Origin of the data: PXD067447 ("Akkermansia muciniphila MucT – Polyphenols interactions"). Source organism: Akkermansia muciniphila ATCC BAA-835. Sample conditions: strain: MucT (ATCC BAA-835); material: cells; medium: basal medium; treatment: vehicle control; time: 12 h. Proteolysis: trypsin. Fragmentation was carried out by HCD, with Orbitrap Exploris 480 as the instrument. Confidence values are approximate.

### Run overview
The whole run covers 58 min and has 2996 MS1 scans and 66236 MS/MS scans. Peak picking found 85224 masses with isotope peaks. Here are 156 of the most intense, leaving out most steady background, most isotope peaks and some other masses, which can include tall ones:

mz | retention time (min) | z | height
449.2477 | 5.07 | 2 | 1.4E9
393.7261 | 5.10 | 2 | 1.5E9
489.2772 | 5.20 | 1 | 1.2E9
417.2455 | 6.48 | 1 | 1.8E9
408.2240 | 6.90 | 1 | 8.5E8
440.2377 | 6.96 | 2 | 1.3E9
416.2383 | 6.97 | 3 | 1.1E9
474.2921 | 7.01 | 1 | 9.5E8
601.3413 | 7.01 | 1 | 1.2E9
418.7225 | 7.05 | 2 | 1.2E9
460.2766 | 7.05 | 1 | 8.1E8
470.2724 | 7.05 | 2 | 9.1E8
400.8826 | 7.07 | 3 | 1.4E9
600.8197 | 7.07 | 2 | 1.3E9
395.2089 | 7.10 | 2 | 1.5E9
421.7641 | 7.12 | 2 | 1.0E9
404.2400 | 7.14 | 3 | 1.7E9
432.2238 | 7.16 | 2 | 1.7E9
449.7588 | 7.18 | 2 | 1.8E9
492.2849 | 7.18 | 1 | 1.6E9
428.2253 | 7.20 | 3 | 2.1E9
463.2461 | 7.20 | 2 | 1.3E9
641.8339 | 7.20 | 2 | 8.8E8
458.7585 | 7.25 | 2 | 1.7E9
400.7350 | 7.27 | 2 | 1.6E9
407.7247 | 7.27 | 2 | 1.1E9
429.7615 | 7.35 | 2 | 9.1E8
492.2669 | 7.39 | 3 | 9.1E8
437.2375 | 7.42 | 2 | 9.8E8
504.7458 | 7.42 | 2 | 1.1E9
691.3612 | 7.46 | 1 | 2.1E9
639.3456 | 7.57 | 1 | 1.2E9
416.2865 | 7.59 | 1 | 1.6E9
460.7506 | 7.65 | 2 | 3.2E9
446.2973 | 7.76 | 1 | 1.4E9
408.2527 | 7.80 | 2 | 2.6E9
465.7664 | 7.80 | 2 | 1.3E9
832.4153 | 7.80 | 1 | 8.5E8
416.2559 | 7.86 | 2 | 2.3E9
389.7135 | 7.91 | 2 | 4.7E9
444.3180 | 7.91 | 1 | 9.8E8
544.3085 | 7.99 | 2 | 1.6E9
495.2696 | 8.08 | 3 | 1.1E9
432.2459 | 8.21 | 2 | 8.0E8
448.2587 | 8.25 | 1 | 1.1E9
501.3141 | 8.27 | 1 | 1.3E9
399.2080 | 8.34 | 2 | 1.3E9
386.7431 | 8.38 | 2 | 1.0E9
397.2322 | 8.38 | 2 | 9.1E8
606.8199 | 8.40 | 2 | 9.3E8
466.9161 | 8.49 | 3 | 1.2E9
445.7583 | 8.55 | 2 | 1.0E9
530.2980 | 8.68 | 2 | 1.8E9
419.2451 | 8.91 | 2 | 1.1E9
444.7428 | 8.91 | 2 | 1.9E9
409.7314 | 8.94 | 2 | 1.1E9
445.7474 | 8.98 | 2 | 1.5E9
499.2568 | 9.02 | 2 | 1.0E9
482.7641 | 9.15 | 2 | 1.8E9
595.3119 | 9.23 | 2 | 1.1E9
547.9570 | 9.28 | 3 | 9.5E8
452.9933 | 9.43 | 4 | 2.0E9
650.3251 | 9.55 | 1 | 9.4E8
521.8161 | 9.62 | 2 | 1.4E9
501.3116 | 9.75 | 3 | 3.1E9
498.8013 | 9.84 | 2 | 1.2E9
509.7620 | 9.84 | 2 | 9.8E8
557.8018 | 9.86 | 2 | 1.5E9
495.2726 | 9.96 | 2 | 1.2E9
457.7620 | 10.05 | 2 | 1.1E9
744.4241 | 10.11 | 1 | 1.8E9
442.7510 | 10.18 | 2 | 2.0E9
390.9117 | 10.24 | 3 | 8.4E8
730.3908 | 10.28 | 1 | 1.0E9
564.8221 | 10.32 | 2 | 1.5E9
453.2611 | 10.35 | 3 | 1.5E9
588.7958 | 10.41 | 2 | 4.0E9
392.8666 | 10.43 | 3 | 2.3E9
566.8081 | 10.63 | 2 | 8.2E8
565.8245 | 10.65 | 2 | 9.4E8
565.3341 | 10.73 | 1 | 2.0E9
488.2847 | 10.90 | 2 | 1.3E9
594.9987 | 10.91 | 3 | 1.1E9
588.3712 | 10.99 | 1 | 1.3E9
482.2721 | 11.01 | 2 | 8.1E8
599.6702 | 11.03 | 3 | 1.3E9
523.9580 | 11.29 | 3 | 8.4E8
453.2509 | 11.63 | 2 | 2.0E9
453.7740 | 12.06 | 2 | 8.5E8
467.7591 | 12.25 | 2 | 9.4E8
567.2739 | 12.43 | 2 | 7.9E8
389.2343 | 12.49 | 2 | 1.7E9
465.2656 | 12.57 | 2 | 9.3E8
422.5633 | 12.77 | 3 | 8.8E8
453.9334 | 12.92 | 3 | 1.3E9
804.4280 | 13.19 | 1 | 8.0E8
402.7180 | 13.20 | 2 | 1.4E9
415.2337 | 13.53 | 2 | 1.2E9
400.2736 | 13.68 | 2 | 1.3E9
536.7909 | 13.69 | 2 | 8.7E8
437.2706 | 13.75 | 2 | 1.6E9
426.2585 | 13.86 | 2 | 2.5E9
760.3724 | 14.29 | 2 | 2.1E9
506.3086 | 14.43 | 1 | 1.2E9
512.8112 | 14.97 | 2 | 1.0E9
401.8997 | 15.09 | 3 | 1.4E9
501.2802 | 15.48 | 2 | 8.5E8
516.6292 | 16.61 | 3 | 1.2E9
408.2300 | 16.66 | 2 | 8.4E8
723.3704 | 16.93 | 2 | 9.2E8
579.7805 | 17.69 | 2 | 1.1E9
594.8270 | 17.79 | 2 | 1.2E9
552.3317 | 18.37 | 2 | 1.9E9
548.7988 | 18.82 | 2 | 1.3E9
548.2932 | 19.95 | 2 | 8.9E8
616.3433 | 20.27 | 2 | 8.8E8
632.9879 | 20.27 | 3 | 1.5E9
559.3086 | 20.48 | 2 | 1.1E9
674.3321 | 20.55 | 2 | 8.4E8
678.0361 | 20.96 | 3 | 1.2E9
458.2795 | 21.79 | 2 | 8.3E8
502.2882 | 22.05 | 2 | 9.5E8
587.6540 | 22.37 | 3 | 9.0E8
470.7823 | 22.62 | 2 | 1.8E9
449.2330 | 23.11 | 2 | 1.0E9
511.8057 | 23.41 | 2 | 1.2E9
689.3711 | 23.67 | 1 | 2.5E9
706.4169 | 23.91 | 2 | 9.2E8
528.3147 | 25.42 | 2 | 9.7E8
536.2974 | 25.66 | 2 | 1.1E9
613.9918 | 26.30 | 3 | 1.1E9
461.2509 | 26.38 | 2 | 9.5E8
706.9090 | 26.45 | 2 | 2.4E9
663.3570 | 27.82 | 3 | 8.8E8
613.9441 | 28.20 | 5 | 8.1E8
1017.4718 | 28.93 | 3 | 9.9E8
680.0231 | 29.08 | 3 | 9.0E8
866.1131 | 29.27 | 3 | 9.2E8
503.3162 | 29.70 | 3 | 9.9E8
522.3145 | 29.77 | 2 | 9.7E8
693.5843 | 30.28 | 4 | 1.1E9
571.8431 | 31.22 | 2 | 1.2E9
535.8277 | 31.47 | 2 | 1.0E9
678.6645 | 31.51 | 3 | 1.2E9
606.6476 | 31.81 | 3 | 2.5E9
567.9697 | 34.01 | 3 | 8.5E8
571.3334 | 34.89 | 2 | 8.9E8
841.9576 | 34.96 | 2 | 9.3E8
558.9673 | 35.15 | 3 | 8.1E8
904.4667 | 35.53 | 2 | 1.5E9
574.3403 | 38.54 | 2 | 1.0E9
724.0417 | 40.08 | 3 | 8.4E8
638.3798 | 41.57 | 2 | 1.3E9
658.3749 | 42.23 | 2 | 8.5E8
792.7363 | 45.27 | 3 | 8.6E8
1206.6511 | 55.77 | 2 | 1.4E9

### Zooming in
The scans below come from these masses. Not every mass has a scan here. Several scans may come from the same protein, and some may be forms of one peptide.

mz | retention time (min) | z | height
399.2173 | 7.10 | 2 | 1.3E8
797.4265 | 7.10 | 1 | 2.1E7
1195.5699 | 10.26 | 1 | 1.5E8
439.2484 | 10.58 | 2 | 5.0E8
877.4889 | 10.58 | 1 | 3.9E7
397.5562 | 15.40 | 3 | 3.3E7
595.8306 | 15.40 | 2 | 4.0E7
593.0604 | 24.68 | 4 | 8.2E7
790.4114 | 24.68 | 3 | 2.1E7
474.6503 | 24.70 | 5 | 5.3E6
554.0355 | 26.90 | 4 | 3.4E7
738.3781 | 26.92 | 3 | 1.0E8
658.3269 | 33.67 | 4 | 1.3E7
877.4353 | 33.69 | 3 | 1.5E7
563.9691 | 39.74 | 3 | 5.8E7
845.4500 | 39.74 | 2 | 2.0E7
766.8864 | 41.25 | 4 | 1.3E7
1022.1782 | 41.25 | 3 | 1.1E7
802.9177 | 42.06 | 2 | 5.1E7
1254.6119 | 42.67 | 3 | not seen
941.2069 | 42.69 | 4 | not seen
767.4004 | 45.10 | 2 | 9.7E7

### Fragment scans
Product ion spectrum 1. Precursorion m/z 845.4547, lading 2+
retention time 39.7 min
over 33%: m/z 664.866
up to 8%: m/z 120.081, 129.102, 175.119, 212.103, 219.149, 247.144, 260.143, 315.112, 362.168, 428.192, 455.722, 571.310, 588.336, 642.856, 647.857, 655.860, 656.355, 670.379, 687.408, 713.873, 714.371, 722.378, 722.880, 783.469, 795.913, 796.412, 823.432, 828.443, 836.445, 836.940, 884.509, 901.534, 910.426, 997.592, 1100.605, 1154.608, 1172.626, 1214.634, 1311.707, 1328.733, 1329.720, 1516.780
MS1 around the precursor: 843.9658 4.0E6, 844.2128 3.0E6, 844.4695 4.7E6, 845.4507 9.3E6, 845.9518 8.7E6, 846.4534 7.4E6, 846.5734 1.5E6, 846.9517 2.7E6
Candidate peptides:
1. VFDPNCLTIVWARR (confidence 90%)
From: Alpha-glucan phosphorylase (Amuc_0235, B2UMC9)
Annotation:
y11(2+): 664.866
y11-NH3(2+): 656.355
y1: 175.119
imm(F): 120.081
a2: 219.149
y12(2+) iso1: 722.880
prec-NH3(2+): 836.940
y7-NH3: 884.509
y12(2+): 722.378
y5-NH3: 670.379
y11-H2O(2+): 655.860
y11-NH3: 1311.707
y4-NH3: 571.310
PNC internal: 315.112
prec-H2O(2+): 836.445
y6-NH3: 783.469
PN internal: 212.103
y4: 588.336
y9-NH3: 1100.605
b3: 362.168
y8-NH3: 997.592
y7: 901.534
y11: 1328.733
y12-NH3(2+) iso1: 714.371
y5: 687.408
b2: 247.144
y13(2+) iso1: 796.412
y10-NH3: 1214.634
y12-NH3(2+): 713.873
y13(2+): 795.913

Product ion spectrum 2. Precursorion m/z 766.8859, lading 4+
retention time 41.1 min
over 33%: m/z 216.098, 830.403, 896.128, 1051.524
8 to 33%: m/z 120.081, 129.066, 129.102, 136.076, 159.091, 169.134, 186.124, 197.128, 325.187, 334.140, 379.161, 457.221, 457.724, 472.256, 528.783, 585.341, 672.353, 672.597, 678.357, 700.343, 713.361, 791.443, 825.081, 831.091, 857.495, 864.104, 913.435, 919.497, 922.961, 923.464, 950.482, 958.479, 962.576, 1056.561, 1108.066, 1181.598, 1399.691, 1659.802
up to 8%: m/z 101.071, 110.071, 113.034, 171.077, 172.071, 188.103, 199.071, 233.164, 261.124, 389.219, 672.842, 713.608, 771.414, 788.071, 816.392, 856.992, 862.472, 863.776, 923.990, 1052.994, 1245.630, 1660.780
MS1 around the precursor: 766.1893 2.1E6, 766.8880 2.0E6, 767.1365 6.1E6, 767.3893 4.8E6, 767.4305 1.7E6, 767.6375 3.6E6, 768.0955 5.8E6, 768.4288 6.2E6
Candidate peptides:
1. TNYPVQFIWAGKPYPMDHGAIEIFNR (confidence 99%)
From: Alpha-glucan phosphorylase (Amuc_0235, B2UMC9)
Annotation:
b2: 216.098
y18(2+): 1051.524
y23(3+): 896.128
y14(2+): 830.403
y12(2+): 700.343
PVQ internal: 325.187
y16(2+) iso1: 923.464
y17(2+): 958.479
imm(Y): 136.076
PVQF internal: 472.256
y8: 919.497
y16(2+): 922.961
y20(2+): 1181.598
y24(3+): 950.482
b3: 379.161
y19(2+): 1108.066
PV-CO internal: 169.134
y22(3+) iso1: 864.104
PVQFI internal: 585.341
y9: 1056.561
imm(F): 120.081
y9(2+): 528.783
y12: 1399.691
AG internal: 129.066
y5: 678.357
y14: 1659.802
GK internal: 186.124
imm(W): 159.091
y6: 791.443
PV internal: 197.128
y21(2+): 1245.630
a2: 188.103
y22(3+): 863.776
b2-NH3: 199.071
imm(Q): 101.071
y7: 862.472
imm(H): 110.071
YP internal: 261.124
y20(3+): 788.071
QFI internal: 389.219

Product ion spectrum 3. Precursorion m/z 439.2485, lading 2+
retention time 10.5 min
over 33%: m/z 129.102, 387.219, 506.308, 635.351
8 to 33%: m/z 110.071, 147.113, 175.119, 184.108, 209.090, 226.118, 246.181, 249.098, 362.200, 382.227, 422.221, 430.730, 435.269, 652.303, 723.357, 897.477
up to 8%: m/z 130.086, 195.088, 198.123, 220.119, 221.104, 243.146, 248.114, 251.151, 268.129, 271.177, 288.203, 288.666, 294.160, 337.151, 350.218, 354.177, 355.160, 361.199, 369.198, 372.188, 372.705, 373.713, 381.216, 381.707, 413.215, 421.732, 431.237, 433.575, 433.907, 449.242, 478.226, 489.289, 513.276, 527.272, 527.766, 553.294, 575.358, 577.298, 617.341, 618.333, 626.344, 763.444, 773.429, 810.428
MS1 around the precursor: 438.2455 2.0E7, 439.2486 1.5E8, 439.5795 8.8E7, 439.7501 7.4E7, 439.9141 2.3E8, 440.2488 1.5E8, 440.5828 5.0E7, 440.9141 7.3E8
Candidate peptides:
1. NKEAFIR (confidence 99%)
From: Alpha-glucan phosphorylase (Amuc_0235, B2UMC9)
Annotation:
y5: 635.351
y4: 506.308
prec-NH3(2+): 430.730
b2-NH3: 226.118
y6(2+): 382.227
y1: 175.119
y3: 435.269
y6-NH3(2+): 373.713
b3: 372.188
b2: 243.146
y5-H2O: 617.341
b3-NH3: 355.160
y6: 763.444
b3-H2O: 354.177
y2: 288.203
y2-NH3: 271.177

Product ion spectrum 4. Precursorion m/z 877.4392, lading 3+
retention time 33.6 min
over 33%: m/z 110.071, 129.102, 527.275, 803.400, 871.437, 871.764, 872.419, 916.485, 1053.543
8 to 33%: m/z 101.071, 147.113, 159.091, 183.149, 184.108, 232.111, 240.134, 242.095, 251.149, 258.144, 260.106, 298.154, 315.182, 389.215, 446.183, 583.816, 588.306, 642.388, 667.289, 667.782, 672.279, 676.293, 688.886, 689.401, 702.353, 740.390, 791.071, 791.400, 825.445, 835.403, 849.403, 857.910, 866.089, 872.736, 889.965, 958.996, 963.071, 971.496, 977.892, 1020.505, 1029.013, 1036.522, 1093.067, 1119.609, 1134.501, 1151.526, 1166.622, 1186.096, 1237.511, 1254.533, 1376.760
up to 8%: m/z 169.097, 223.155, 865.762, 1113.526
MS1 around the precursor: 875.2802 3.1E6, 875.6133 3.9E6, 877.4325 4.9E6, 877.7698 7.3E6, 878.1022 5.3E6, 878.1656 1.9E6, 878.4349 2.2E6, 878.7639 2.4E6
Candidate peptides:
1. QMWKDYEGICPIIHITNAQNQK (confidence 90%)
From: Alpha-glucan phosphorylase (Amuc_0235, B2UMC9)
Annotation:
prec-NH3(3+): 871.764
y7: 803.400
y9: 1053.543
y8: 916.485
prec-H2O(3+): 871.437
y1-H2O: 129.102
imm(H): 110.071
y9(2+): 527.275
y18(2+): 1029.013
imm(W): 159.091
y12(2+): 688.886
b14-NH3(2+): 849.403
y15(2+): 825.445
b2: 260.106
y19(2+): 1093.067
y17(2+): 971.496
y10: 1166.622
y3: 389.215
y6: 702.353
a2: 232.111
y20(3+) iso1: 791.400
y13(2+): 740.390
y10(2+): 583.816
WK internal: 315.182
y20(2+): 1186.096
y12: 1376.760
b3: 446.183
b5-NH3: 672.279
b11-NH3(2+): 667.782
b11(2+): 676.293
y16(2+): 889.965
b10-NH3: 1237.511
y9-NH3: 1036.522
b10: 1254.533
y18-NH3(2+): 1020.505
IH internal: 251.149
b14(2+): 857.910
b2-H2O: 242.095
y20(3+): 791.071
y1: 147.113
b11-H2O(2+): 667.289
b9: 1151.526
y2-NH3: 258.144
b9-NH3: 1134.501
y5: 588.306
a1: 101.071
IH-CO internal: 223.155

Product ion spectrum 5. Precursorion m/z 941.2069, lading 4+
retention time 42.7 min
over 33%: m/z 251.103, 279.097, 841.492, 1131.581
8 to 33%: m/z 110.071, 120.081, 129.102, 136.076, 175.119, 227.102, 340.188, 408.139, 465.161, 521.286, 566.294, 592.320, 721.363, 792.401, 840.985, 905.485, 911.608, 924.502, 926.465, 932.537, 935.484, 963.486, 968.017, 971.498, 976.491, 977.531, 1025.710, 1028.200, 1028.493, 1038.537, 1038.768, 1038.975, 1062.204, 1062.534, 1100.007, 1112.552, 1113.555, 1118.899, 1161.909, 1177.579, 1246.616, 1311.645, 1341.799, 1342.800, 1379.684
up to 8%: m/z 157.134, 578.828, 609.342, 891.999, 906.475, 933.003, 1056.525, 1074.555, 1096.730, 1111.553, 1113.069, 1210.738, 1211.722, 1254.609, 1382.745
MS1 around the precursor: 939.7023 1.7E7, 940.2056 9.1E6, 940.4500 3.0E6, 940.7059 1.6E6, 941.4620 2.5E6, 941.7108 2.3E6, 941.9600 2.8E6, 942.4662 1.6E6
Candidate peptides:
1. DYEGICPIIHITNAQNQKYWQDPELAEAFQAR (confidence 99%)
From: Alpha-glucan phosphorylase (Amuc_0235, B2UMC9)
Annotation:
a2: 251.103
y10: 1131.581
b2: 279.097
y7: 792.401
y6: 721.363
y27(3+) iso1: 1062.534
b4: 465.161
y5: 592.320
imm(Y): 136.076
y8: 905.485
PE internal: 227.102
y29(3+): 1118.899
y4: 521.286
y11: 1246.616
imm(F): 120.081
y10(2+): 566.294
y10-H2O: 1113.555
PEL internal: 340.188
y27(3+): 1062.204
y23(2+): 1379.684
b3: 408.139
y30(3+): 1161.909
y1: 175.119
y17-NH3(2+): 1038.975
imm(H): 110.071
y15(2+): 926.465
b11: 1254.609
y18(2+): 1111.553

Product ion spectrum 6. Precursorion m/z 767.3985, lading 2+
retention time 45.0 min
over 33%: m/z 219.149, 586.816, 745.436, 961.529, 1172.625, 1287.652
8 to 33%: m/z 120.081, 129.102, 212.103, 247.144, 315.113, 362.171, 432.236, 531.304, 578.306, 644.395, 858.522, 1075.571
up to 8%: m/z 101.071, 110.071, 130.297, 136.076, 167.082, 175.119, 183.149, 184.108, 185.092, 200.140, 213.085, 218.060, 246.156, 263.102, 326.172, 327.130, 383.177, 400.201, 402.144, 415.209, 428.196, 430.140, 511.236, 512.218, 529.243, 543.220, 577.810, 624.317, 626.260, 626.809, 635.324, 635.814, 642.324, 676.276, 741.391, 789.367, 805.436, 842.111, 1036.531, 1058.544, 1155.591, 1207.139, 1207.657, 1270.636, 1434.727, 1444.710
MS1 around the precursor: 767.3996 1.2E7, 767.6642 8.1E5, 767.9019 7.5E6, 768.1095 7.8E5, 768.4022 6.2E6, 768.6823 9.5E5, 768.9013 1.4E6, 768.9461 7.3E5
Compared with scan 1, the neutral mass is about 156.11 Da lighter. Shared peaks include that scan's b2, b3 and y1. Moved by the same mass, divided by the ion's charge: scan 1's y5 to 531.304 (y4 here), y7 to 745.436 (y6 here), y11 to 1172.625 (y10 here), y11(2+) to 586.816 (y10(2+) here).
Candidate peptides:
1. VFDPNCLTIVWAR (confidence 99%)
From: Alpha-glucan phosphorylase (Amuc_0235, B2UMC9)
Annotation:
y10: 1172.625
y6: 745.436
y10(2+): 586.816
y11: 1287.652
a2: 219.149
y8: 961.529
y9: 1075.571
y7: 858.522
imm(F): 120.081
y4: 531.304
b3: 362.171
y3: 432.236
b2: 247.144
PN internal: 212.103
PNC internal: 315.113
y10-NH3(2+): 578.306
y2: 246.156
DPNC internal: 430.140
y1: 175.119
PNCL internal: 428.196
FD internal: 263.102
y10-H2O(2+): 577.810
y9-NH3: 1058.544
y10-NH3: 1155.591
y11-NH3(2+): 635.814
DP-CO internal: 185.092
PNCLT internal: 529.243
PN-CO internal: 184.108
y12: 1434.727
DPN internal: 327.130
DP internal: 213.085
b11-H2O: 1270.636
PNCLTI internal: 642.324
NC internal: 218.060
b7: 789.367
y11-H2O(2+): 635.324
y3-NH3: 415.209
b6: 676.276

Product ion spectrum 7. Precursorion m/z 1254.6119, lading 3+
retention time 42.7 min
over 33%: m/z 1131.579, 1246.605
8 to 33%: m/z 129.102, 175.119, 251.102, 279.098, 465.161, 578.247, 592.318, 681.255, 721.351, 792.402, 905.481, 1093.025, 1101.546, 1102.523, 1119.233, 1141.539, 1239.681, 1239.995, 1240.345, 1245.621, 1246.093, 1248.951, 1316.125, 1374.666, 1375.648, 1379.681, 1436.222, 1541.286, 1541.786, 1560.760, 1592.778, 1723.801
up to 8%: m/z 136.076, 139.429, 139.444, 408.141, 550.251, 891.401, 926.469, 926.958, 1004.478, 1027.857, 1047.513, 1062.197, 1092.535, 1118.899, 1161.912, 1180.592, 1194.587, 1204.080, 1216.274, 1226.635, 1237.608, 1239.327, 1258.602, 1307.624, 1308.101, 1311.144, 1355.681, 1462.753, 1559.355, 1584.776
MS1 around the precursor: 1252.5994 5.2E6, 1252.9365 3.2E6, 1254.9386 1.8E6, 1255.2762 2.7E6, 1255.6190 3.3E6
Same neutral mass as scan 5, at another charge and at about the same time. Recurring here: scan 5's y7, y8, y10, y11, y15(2+), y23(2+), y29(3+) and y30(3+).
Candidate peptides:
1. DYEGICPIIHITNAQNQKYWQDPELAEAFQAR (confidence 99%)
From: Alpha-glucan phosphorylase (Amuc_0235, B2UMC9)
Annotation:
y10: 1131.579
y11: 1246.605
b22(2+): 1316.125
y26(2+) iso1: 1541.786
b4: 465.161
y23(2+): 1379.681
prec-NH3(3+): 1248.951
y27(2+): 1592.778
a2: 251.102
b19(2+): 1101.546
y13: 1560.760
b6: 681.255
y29(3+) iso1: 1119.233
y12: 1374.666
y26(2+): 1541.286
b2: 279.098
b5: 578.247
y24(2+): 1436.222
y5: 592.318
y18-H2O(2+): 1102.523
b19-NH3(2+): 1093.025
y7: 792.402
y21-NH3(2+): 1246.093
y8: 905.481
y1: 175.119
y6: 721.351
b10: 1141.539
y14: 1723.801
b20(2+): 1194.587
a5: 550.251
b3: 408.141
y22(2+): 1311.144
y29(3+): 1118.899
y30(3+): 1161.912
b21(2+): 1258.602
b8: 891.401
y17(2+): 1047.513
y20(2+): 1204.080
b12: 1355.681
b22-NH3(2+): 1307.624
imm(Y): 136.076
y15(2+): 926.469
y31(3+): 1216.274
b19-H2O(2+): 1092.535
b9: 1004.478

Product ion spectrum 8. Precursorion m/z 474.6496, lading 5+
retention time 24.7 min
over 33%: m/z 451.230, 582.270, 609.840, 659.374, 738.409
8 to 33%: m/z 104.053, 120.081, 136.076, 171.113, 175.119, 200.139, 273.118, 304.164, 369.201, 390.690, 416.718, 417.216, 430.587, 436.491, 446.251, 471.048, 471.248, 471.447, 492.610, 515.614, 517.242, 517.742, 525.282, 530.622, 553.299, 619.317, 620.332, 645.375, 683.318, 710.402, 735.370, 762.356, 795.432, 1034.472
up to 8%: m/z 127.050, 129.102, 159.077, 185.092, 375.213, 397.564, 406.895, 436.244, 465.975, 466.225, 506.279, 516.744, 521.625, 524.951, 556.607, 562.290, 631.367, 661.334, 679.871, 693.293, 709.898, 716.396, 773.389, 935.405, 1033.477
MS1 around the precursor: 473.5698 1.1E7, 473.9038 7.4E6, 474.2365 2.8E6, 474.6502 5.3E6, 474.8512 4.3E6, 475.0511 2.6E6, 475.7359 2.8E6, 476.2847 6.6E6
Candidate peptides:
1. RFAAYKRPDLVTGNPTMFER (confidence 99%)
From: Alpha-glucan phosphorylase (Amuc_0235, B2UMC9)
Annotation:
y4: 582.270
b13(2+): 738.409
y3: 451.230
b10(2+): 609.840
b11(2+): 659.374
b9(2+): 553.299
y9-H2O(2+): 517.742
y1: 175.119
y5: 683.318
prec-NH3(5+): 471.248
y6(2+): 390.690
prec-H2O(5+): 471.048
b14(2+): 795.432
b14(3+): 530.622
prec-NH3(5+) iso1: 471.447
imm(M): 104.053
b13(3+): 492.610
y6-H2O: 762.356
imm(Y): 136.076
imm(F): 120.081
y9-H2O: 1034.472
TGN internal: 273.118
b4: 446.251
b12(2+) iso1: 710.402
y2: 304.164
b12(2+): 709.898
b3: 375.213
b10(3+): 406.895
TG internal: 159.077

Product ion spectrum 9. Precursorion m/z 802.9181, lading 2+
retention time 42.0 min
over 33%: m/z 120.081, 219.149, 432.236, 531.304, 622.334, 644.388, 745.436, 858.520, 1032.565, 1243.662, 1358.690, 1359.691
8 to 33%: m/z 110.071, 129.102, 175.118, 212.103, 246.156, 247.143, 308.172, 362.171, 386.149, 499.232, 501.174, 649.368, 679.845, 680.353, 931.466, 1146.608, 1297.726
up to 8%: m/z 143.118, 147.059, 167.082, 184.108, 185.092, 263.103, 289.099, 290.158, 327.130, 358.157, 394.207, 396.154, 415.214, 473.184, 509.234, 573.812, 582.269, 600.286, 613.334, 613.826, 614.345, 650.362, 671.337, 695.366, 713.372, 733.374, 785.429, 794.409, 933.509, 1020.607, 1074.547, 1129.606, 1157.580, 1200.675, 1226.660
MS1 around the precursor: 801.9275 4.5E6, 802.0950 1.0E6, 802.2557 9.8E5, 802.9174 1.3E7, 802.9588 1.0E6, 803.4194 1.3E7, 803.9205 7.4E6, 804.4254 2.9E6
Relative to scan 6, this peptide measures about 71.04 Da heavier. Shared peaks include scan 6's b2, b3, y1, y2, y3, y4, y6 and y7. Moved by the same mass, divided by the ion's charge: that scan's y8 to 1032.565, y9 to 1146.608, y10 to 1243.662, y10(2+) to 622.334, y11 to 1358.690.
Candidate peptides:
1. VFDPNC[Propionamide]LTIVWAR (confidence 90%)
From: Alpha-glucan phosphorylase (Amuc_0235, B2UMC9)
Annotation:
y10(2+): 622.334
y6: 745.436
y10: 1243.662
y7: 858.520
a2: 219.149
y8: 1032.565
y3: 432.236
y4: 531.304
imm(F): 120.081
y5: 644.388
y11 iso1: 1359.691
y11: 1358.690
y9: 1146.608
PN internal: 212.103
b3: 362.171
b2: 247.143
PNC[Propionamide] internal: 386.149
y2: 246.156
y1: 175.118
PNC[Propionamide]L internal: 499.232
y11(2+) iso1: 680.353
y11(2+): 679.845
DPNC[Propionamide] internal: 501.174
FD internal: 263.103
y10-NH3(2+): 613.826
y11-NH3(2+): 671.337
DPN internal: 327.130
prec-NH3(2+): 794.409
PN-CO internal: 184.108
NC[Propionamide] internal: 289.099
y10-H2O(2+): 613.334
y9(2+): 573.812

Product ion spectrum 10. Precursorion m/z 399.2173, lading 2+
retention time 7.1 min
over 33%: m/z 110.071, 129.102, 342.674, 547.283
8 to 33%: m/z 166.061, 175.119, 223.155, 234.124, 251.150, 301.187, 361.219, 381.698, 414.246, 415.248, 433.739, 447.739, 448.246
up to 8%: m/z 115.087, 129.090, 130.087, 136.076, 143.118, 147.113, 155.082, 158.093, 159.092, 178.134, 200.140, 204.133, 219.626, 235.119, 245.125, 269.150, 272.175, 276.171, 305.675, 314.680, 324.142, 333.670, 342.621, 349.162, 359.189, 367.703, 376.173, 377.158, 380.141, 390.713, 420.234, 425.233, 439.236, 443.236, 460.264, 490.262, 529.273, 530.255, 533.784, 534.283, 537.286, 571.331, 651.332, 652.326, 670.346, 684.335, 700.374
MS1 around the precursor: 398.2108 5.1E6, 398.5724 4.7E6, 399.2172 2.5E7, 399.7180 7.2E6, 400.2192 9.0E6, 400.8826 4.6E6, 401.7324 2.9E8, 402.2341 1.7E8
Candidate peptides:
1. LHGEVSR (confidence 99%)
From: Alpha-glucan phosphorylase (Amuc_0235, B2UMC9)
Annotation:
y5: 547.283
y6(2+): 342.674
imm(H): 110.071
b2: 251.150
y1: 175.119
a2: 223.155
y3: 361.219
y6: 684.335
y4: 490.262
y2-NH3: 245.125
y6-H2O(2+): 333.670
y5-H2O: 529.273
y5-NH3: 530.255
y1-NH3: 158.093

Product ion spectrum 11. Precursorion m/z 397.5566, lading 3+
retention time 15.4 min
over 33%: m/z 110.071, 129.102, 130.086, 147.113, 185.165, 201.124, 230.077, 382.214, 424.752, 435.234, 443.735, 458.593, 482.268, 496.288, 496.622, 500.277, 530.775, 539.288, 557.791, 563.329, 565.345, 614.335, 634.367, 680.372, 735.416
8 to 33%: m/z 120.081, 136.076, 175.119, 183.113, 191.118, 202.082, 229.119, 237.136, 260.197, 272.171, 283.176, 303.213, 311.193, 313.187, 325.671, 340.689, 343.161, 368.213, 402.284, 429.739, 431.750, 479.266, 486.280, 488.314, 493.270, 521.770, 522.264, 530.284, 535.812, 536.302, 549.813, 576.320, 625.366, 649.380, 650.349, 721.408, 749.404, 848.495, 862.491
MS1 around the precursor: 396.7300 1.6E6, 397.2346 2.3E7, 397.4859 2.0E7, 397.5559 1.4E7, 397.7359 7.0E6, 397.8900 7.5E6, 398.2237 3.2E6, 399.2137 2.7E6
Candidate peptides:
1. LNDLTAKYPR (confidence 99%)
From: Alpha-glucan phosphorylase (Amuc_0235, B2UMC9)
Annotation:
y6: 735.416
y9(2+): 539.288
y5: 634.367
y9-NH3(2+): 530.775
y3: 435.234
y8(2+): 482.268
y4: 563.329
y7(2+): 424.752
y6(2+): 368.213
y2: 272.171
y7: 848.495
b3: 343.161
y1: 175.119
imm(Y): 136.076
y9-H2O(2+): 530.284

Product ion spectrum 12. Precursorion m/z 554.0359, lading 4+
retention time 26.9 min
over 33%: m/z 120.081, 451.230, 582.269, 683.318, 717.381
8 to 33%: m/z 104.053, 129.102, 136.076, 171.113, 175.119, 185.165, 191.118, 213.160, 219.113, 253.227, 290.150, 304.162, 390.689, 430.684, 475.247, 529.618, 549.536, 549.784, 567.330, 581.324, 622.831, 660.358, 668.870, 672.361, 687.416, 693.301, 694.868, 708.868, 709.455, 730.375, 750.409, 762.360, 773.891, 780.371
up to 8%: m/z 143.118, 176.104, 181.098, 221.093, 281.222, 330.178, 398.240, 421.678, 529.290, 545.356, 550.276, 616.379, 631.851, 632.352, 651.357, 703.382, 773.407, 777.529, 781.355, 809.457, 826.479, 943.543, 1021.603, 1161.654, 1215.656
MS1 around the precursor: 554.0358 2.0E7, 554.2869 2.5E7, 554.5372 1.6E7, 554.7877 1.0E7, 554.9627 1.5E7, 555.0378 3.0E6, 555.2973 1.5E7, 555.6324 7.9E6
Relative to scan 8, the neutral mass is about 156.10 Da lighter. Shared peaks include scan 8's y1, y2, y3, y4, y5 and y6(2+). Moved by the same mass, divided by the ion's charge: that scan's b3 to 219.113 (b2 here), b4 to 290.150 (b3 here), b9(2+) to 475.247 (b8(2+) here), b11(2+) to 581.324 (b10(2+) here), b12(2+) to 631.851 (b11(2+) here).
Candidate peptides:
1. FAAYKRPDLVTGNPTMFER (confidence 99%)
From: Alpha-glucan phosphorylase (Amuc_0235, B2UMC9)
Annotation:
y4: 582.269
imm(F): 120.081
b13(2+): 717.381
y3: 451.230
y5: 683.318
b2: 219.113
y6(2+): 390.689
a2: 191.118
b12(2+): 660.358
y1: 175.119
y6-H2O: 762.360
imm(Y): 136.076
y6: 780.371
LV-CO internal: 185.165
LV internal: 213.160
b3: 290.150
b10(2+): 581.324
b13-NH3(2+): 708.868
b8(2+): 475.247
prec-H2O(4+) iso1: 549.784
prec-H2O(4+): 549.536
imm(M): 104.053
y2: 304.162
b11(2+) iso1: 632.352
b11(2+): 631.851
b12-H2O(2+): 651.357

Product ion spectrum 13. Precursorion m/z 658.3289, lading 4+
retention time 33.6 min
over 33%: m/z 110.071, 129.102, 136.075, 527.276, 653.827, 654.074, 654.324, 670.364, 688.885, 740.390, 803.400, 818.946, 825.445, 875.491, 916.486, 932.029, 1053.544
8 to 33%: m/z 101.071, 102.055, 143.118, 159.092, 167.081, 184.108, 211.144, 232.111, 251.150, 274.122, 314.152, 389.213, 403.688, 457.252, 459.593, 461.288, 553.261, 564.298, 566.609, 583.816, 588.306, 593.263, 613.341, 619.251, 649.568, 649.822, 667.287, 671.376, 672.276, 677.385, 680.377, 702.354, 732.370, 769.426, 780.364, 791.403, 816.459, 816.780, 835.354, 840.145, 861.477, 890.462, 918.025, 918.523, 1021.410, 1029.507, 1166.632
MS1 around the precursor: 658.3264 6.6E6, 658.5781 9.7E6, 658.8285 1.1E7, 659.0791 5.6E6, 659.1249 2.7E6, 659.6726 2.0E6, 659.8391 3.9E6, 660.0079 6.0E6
Same neutral mass as scan 4, at another charge and at about the same time. Recurring here: scan 4's y8, y9, y9(2+), y10, y10(2+), y12(2+), y13(2+) and y15(2+).
Candidate peptides:
1. QMWKDYEGICPIIHITNAQNQK (confidence 90%)
From: Alpha-glucan phosphorylase (Amuc_0235, B2UMC9)
Annotation:
y12(2+): 688.885
y7: 803.400
y13(2+): 740.390
y8: 916.486
prec-NH3(4+): 654.074
y9: 1053.544
imm(H): 110.071
imm(Y): 136.075
y15(2+): 825.445
y9(2+): 527.276
prec-NH3(4+) iso1: 654.324
y1-H2O: 129.102
prec-H2O(4+): 653.827
imm(E): 102.055
b5-NH3: 672.276
b8-NH3: 1021.410
y10(2+): 583.816
y12(3+): 459.593
y6: 702.354
imm(W): 159.092
ICP internal: 314.152
a1: 101.071
PI internal: 211.144
y3: 389.213
b10-NH3(2+): 619.251
PIIH internal: 461.288
b11-H2O(2+): 667.287
y10: 1166.632
IH internal: 251.150
y5: 588.306
y12-NH3(2+): 680.377
a2: 232.111
GIC internal: 274.122

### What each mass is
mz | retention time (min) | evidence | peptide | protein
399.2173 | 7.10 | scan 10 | LHGEVSR | Alpha-glucan phosphorylase (B2UMC9)
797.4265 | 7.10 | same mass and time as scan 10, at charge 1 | LHGEVSR | Alpha-glucan phosphorylase (B2UMC9)
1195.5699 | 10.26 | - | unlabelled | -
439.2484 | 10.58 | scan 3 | NKEAFIR | Alpha-glucan phosphorylase (B2UMC9)
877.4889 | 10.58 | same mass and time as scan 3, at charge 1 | NKEAFIR | Alpha-glucan phosphorylase (B2UMC9)
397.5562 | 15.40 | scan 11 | LNDLTAKYPR | Alpha-glucan phosphorylase (B2UMC9)
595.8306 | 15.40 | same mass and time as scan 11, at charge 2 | LNDLTAKYPR | Alpha-glucan phosphorylase (B2UMC9)
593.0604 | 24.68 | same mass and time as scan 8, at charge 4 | RFAAYKRPDLVTGNPTMFER | Alpha-glucan phosphorylase (B2UMC9)
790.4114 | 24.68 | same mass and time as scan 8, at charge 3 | RFAAYKRPDLVTGNPTMFER | Alpha-glucan phosphorylase (B2UMC9)
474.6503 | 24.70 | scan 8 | RFAAYKRPDLVTGNPTMFER | Alpha-glucan phosphorylase (B2UMC9)
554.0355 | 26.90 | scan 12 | FAAYKRPDLVTGNPTMFER | Alpha-glucan phosphorylase (B2UMC9)
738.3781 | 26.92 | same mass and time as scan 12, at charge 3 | FAAYKRPDLVTGNPTMFER | Alpha-glucan phosphorylase (B2UMC9)
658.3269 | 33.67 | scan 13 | QMWKDYEGICPIIHITNAQNQK | Alpha-glucan phosphorylase (B2UMC9)
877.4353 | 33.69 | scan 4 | QMWKDYEGICPIIHITNAQNQK | Alpha-glucan phosphorylase (B2UMC9)
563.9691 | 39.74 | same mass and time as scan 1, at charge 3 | VFDPNCLTIVWARR | Alpha-glucan phosphorylase (B2UMC9)
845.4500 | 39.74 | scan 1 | VFDPNCLTIVWARR | Alpha-glucan phosphorylase (B2UMC9)
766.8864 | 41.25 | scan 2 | TNYPVQFIWAGKPYPMDHGAIEIFNR | Alpha-glucan phosphorylase (B2UMC9)
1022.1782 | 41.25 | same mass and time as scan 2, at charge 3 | TNYPVQFIWAGKPYPMDHGAIEIFNR | Alpha-glucan phosphorylase (B2UMC9)
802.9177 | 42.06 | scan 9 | VFDPNC[Propionamide]LTIVWAR | Alpha-glucan phosphorylase (B2UMC9)
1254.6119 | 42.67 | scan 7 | DYEGICPIIHITNAQNQKYWQDPELAEAFQAR | Alpha-glucan phosphorylase (B2UMC9)
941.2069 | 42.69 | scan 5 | DYEGICPIIHITNAQNQKYWQDPELAEAFQAR | Alpha-glucan phosphorylase (B2UMC9)
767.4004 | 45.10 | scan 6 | VFDPNCLTIVWAR | Alpha-glucan phosphorylase (B2UMC9)

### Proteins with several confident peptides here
- Scans 1, 2, 3, 4, 5, 6, 7, 8, 9, 10, 11, 12 and 13: 10 peptides of Alpha-glucan phosphorylase (Amuc_0235, B2UMC9). These scans cover residues 275-324, 344-376 and 381-416 of its 554 residues.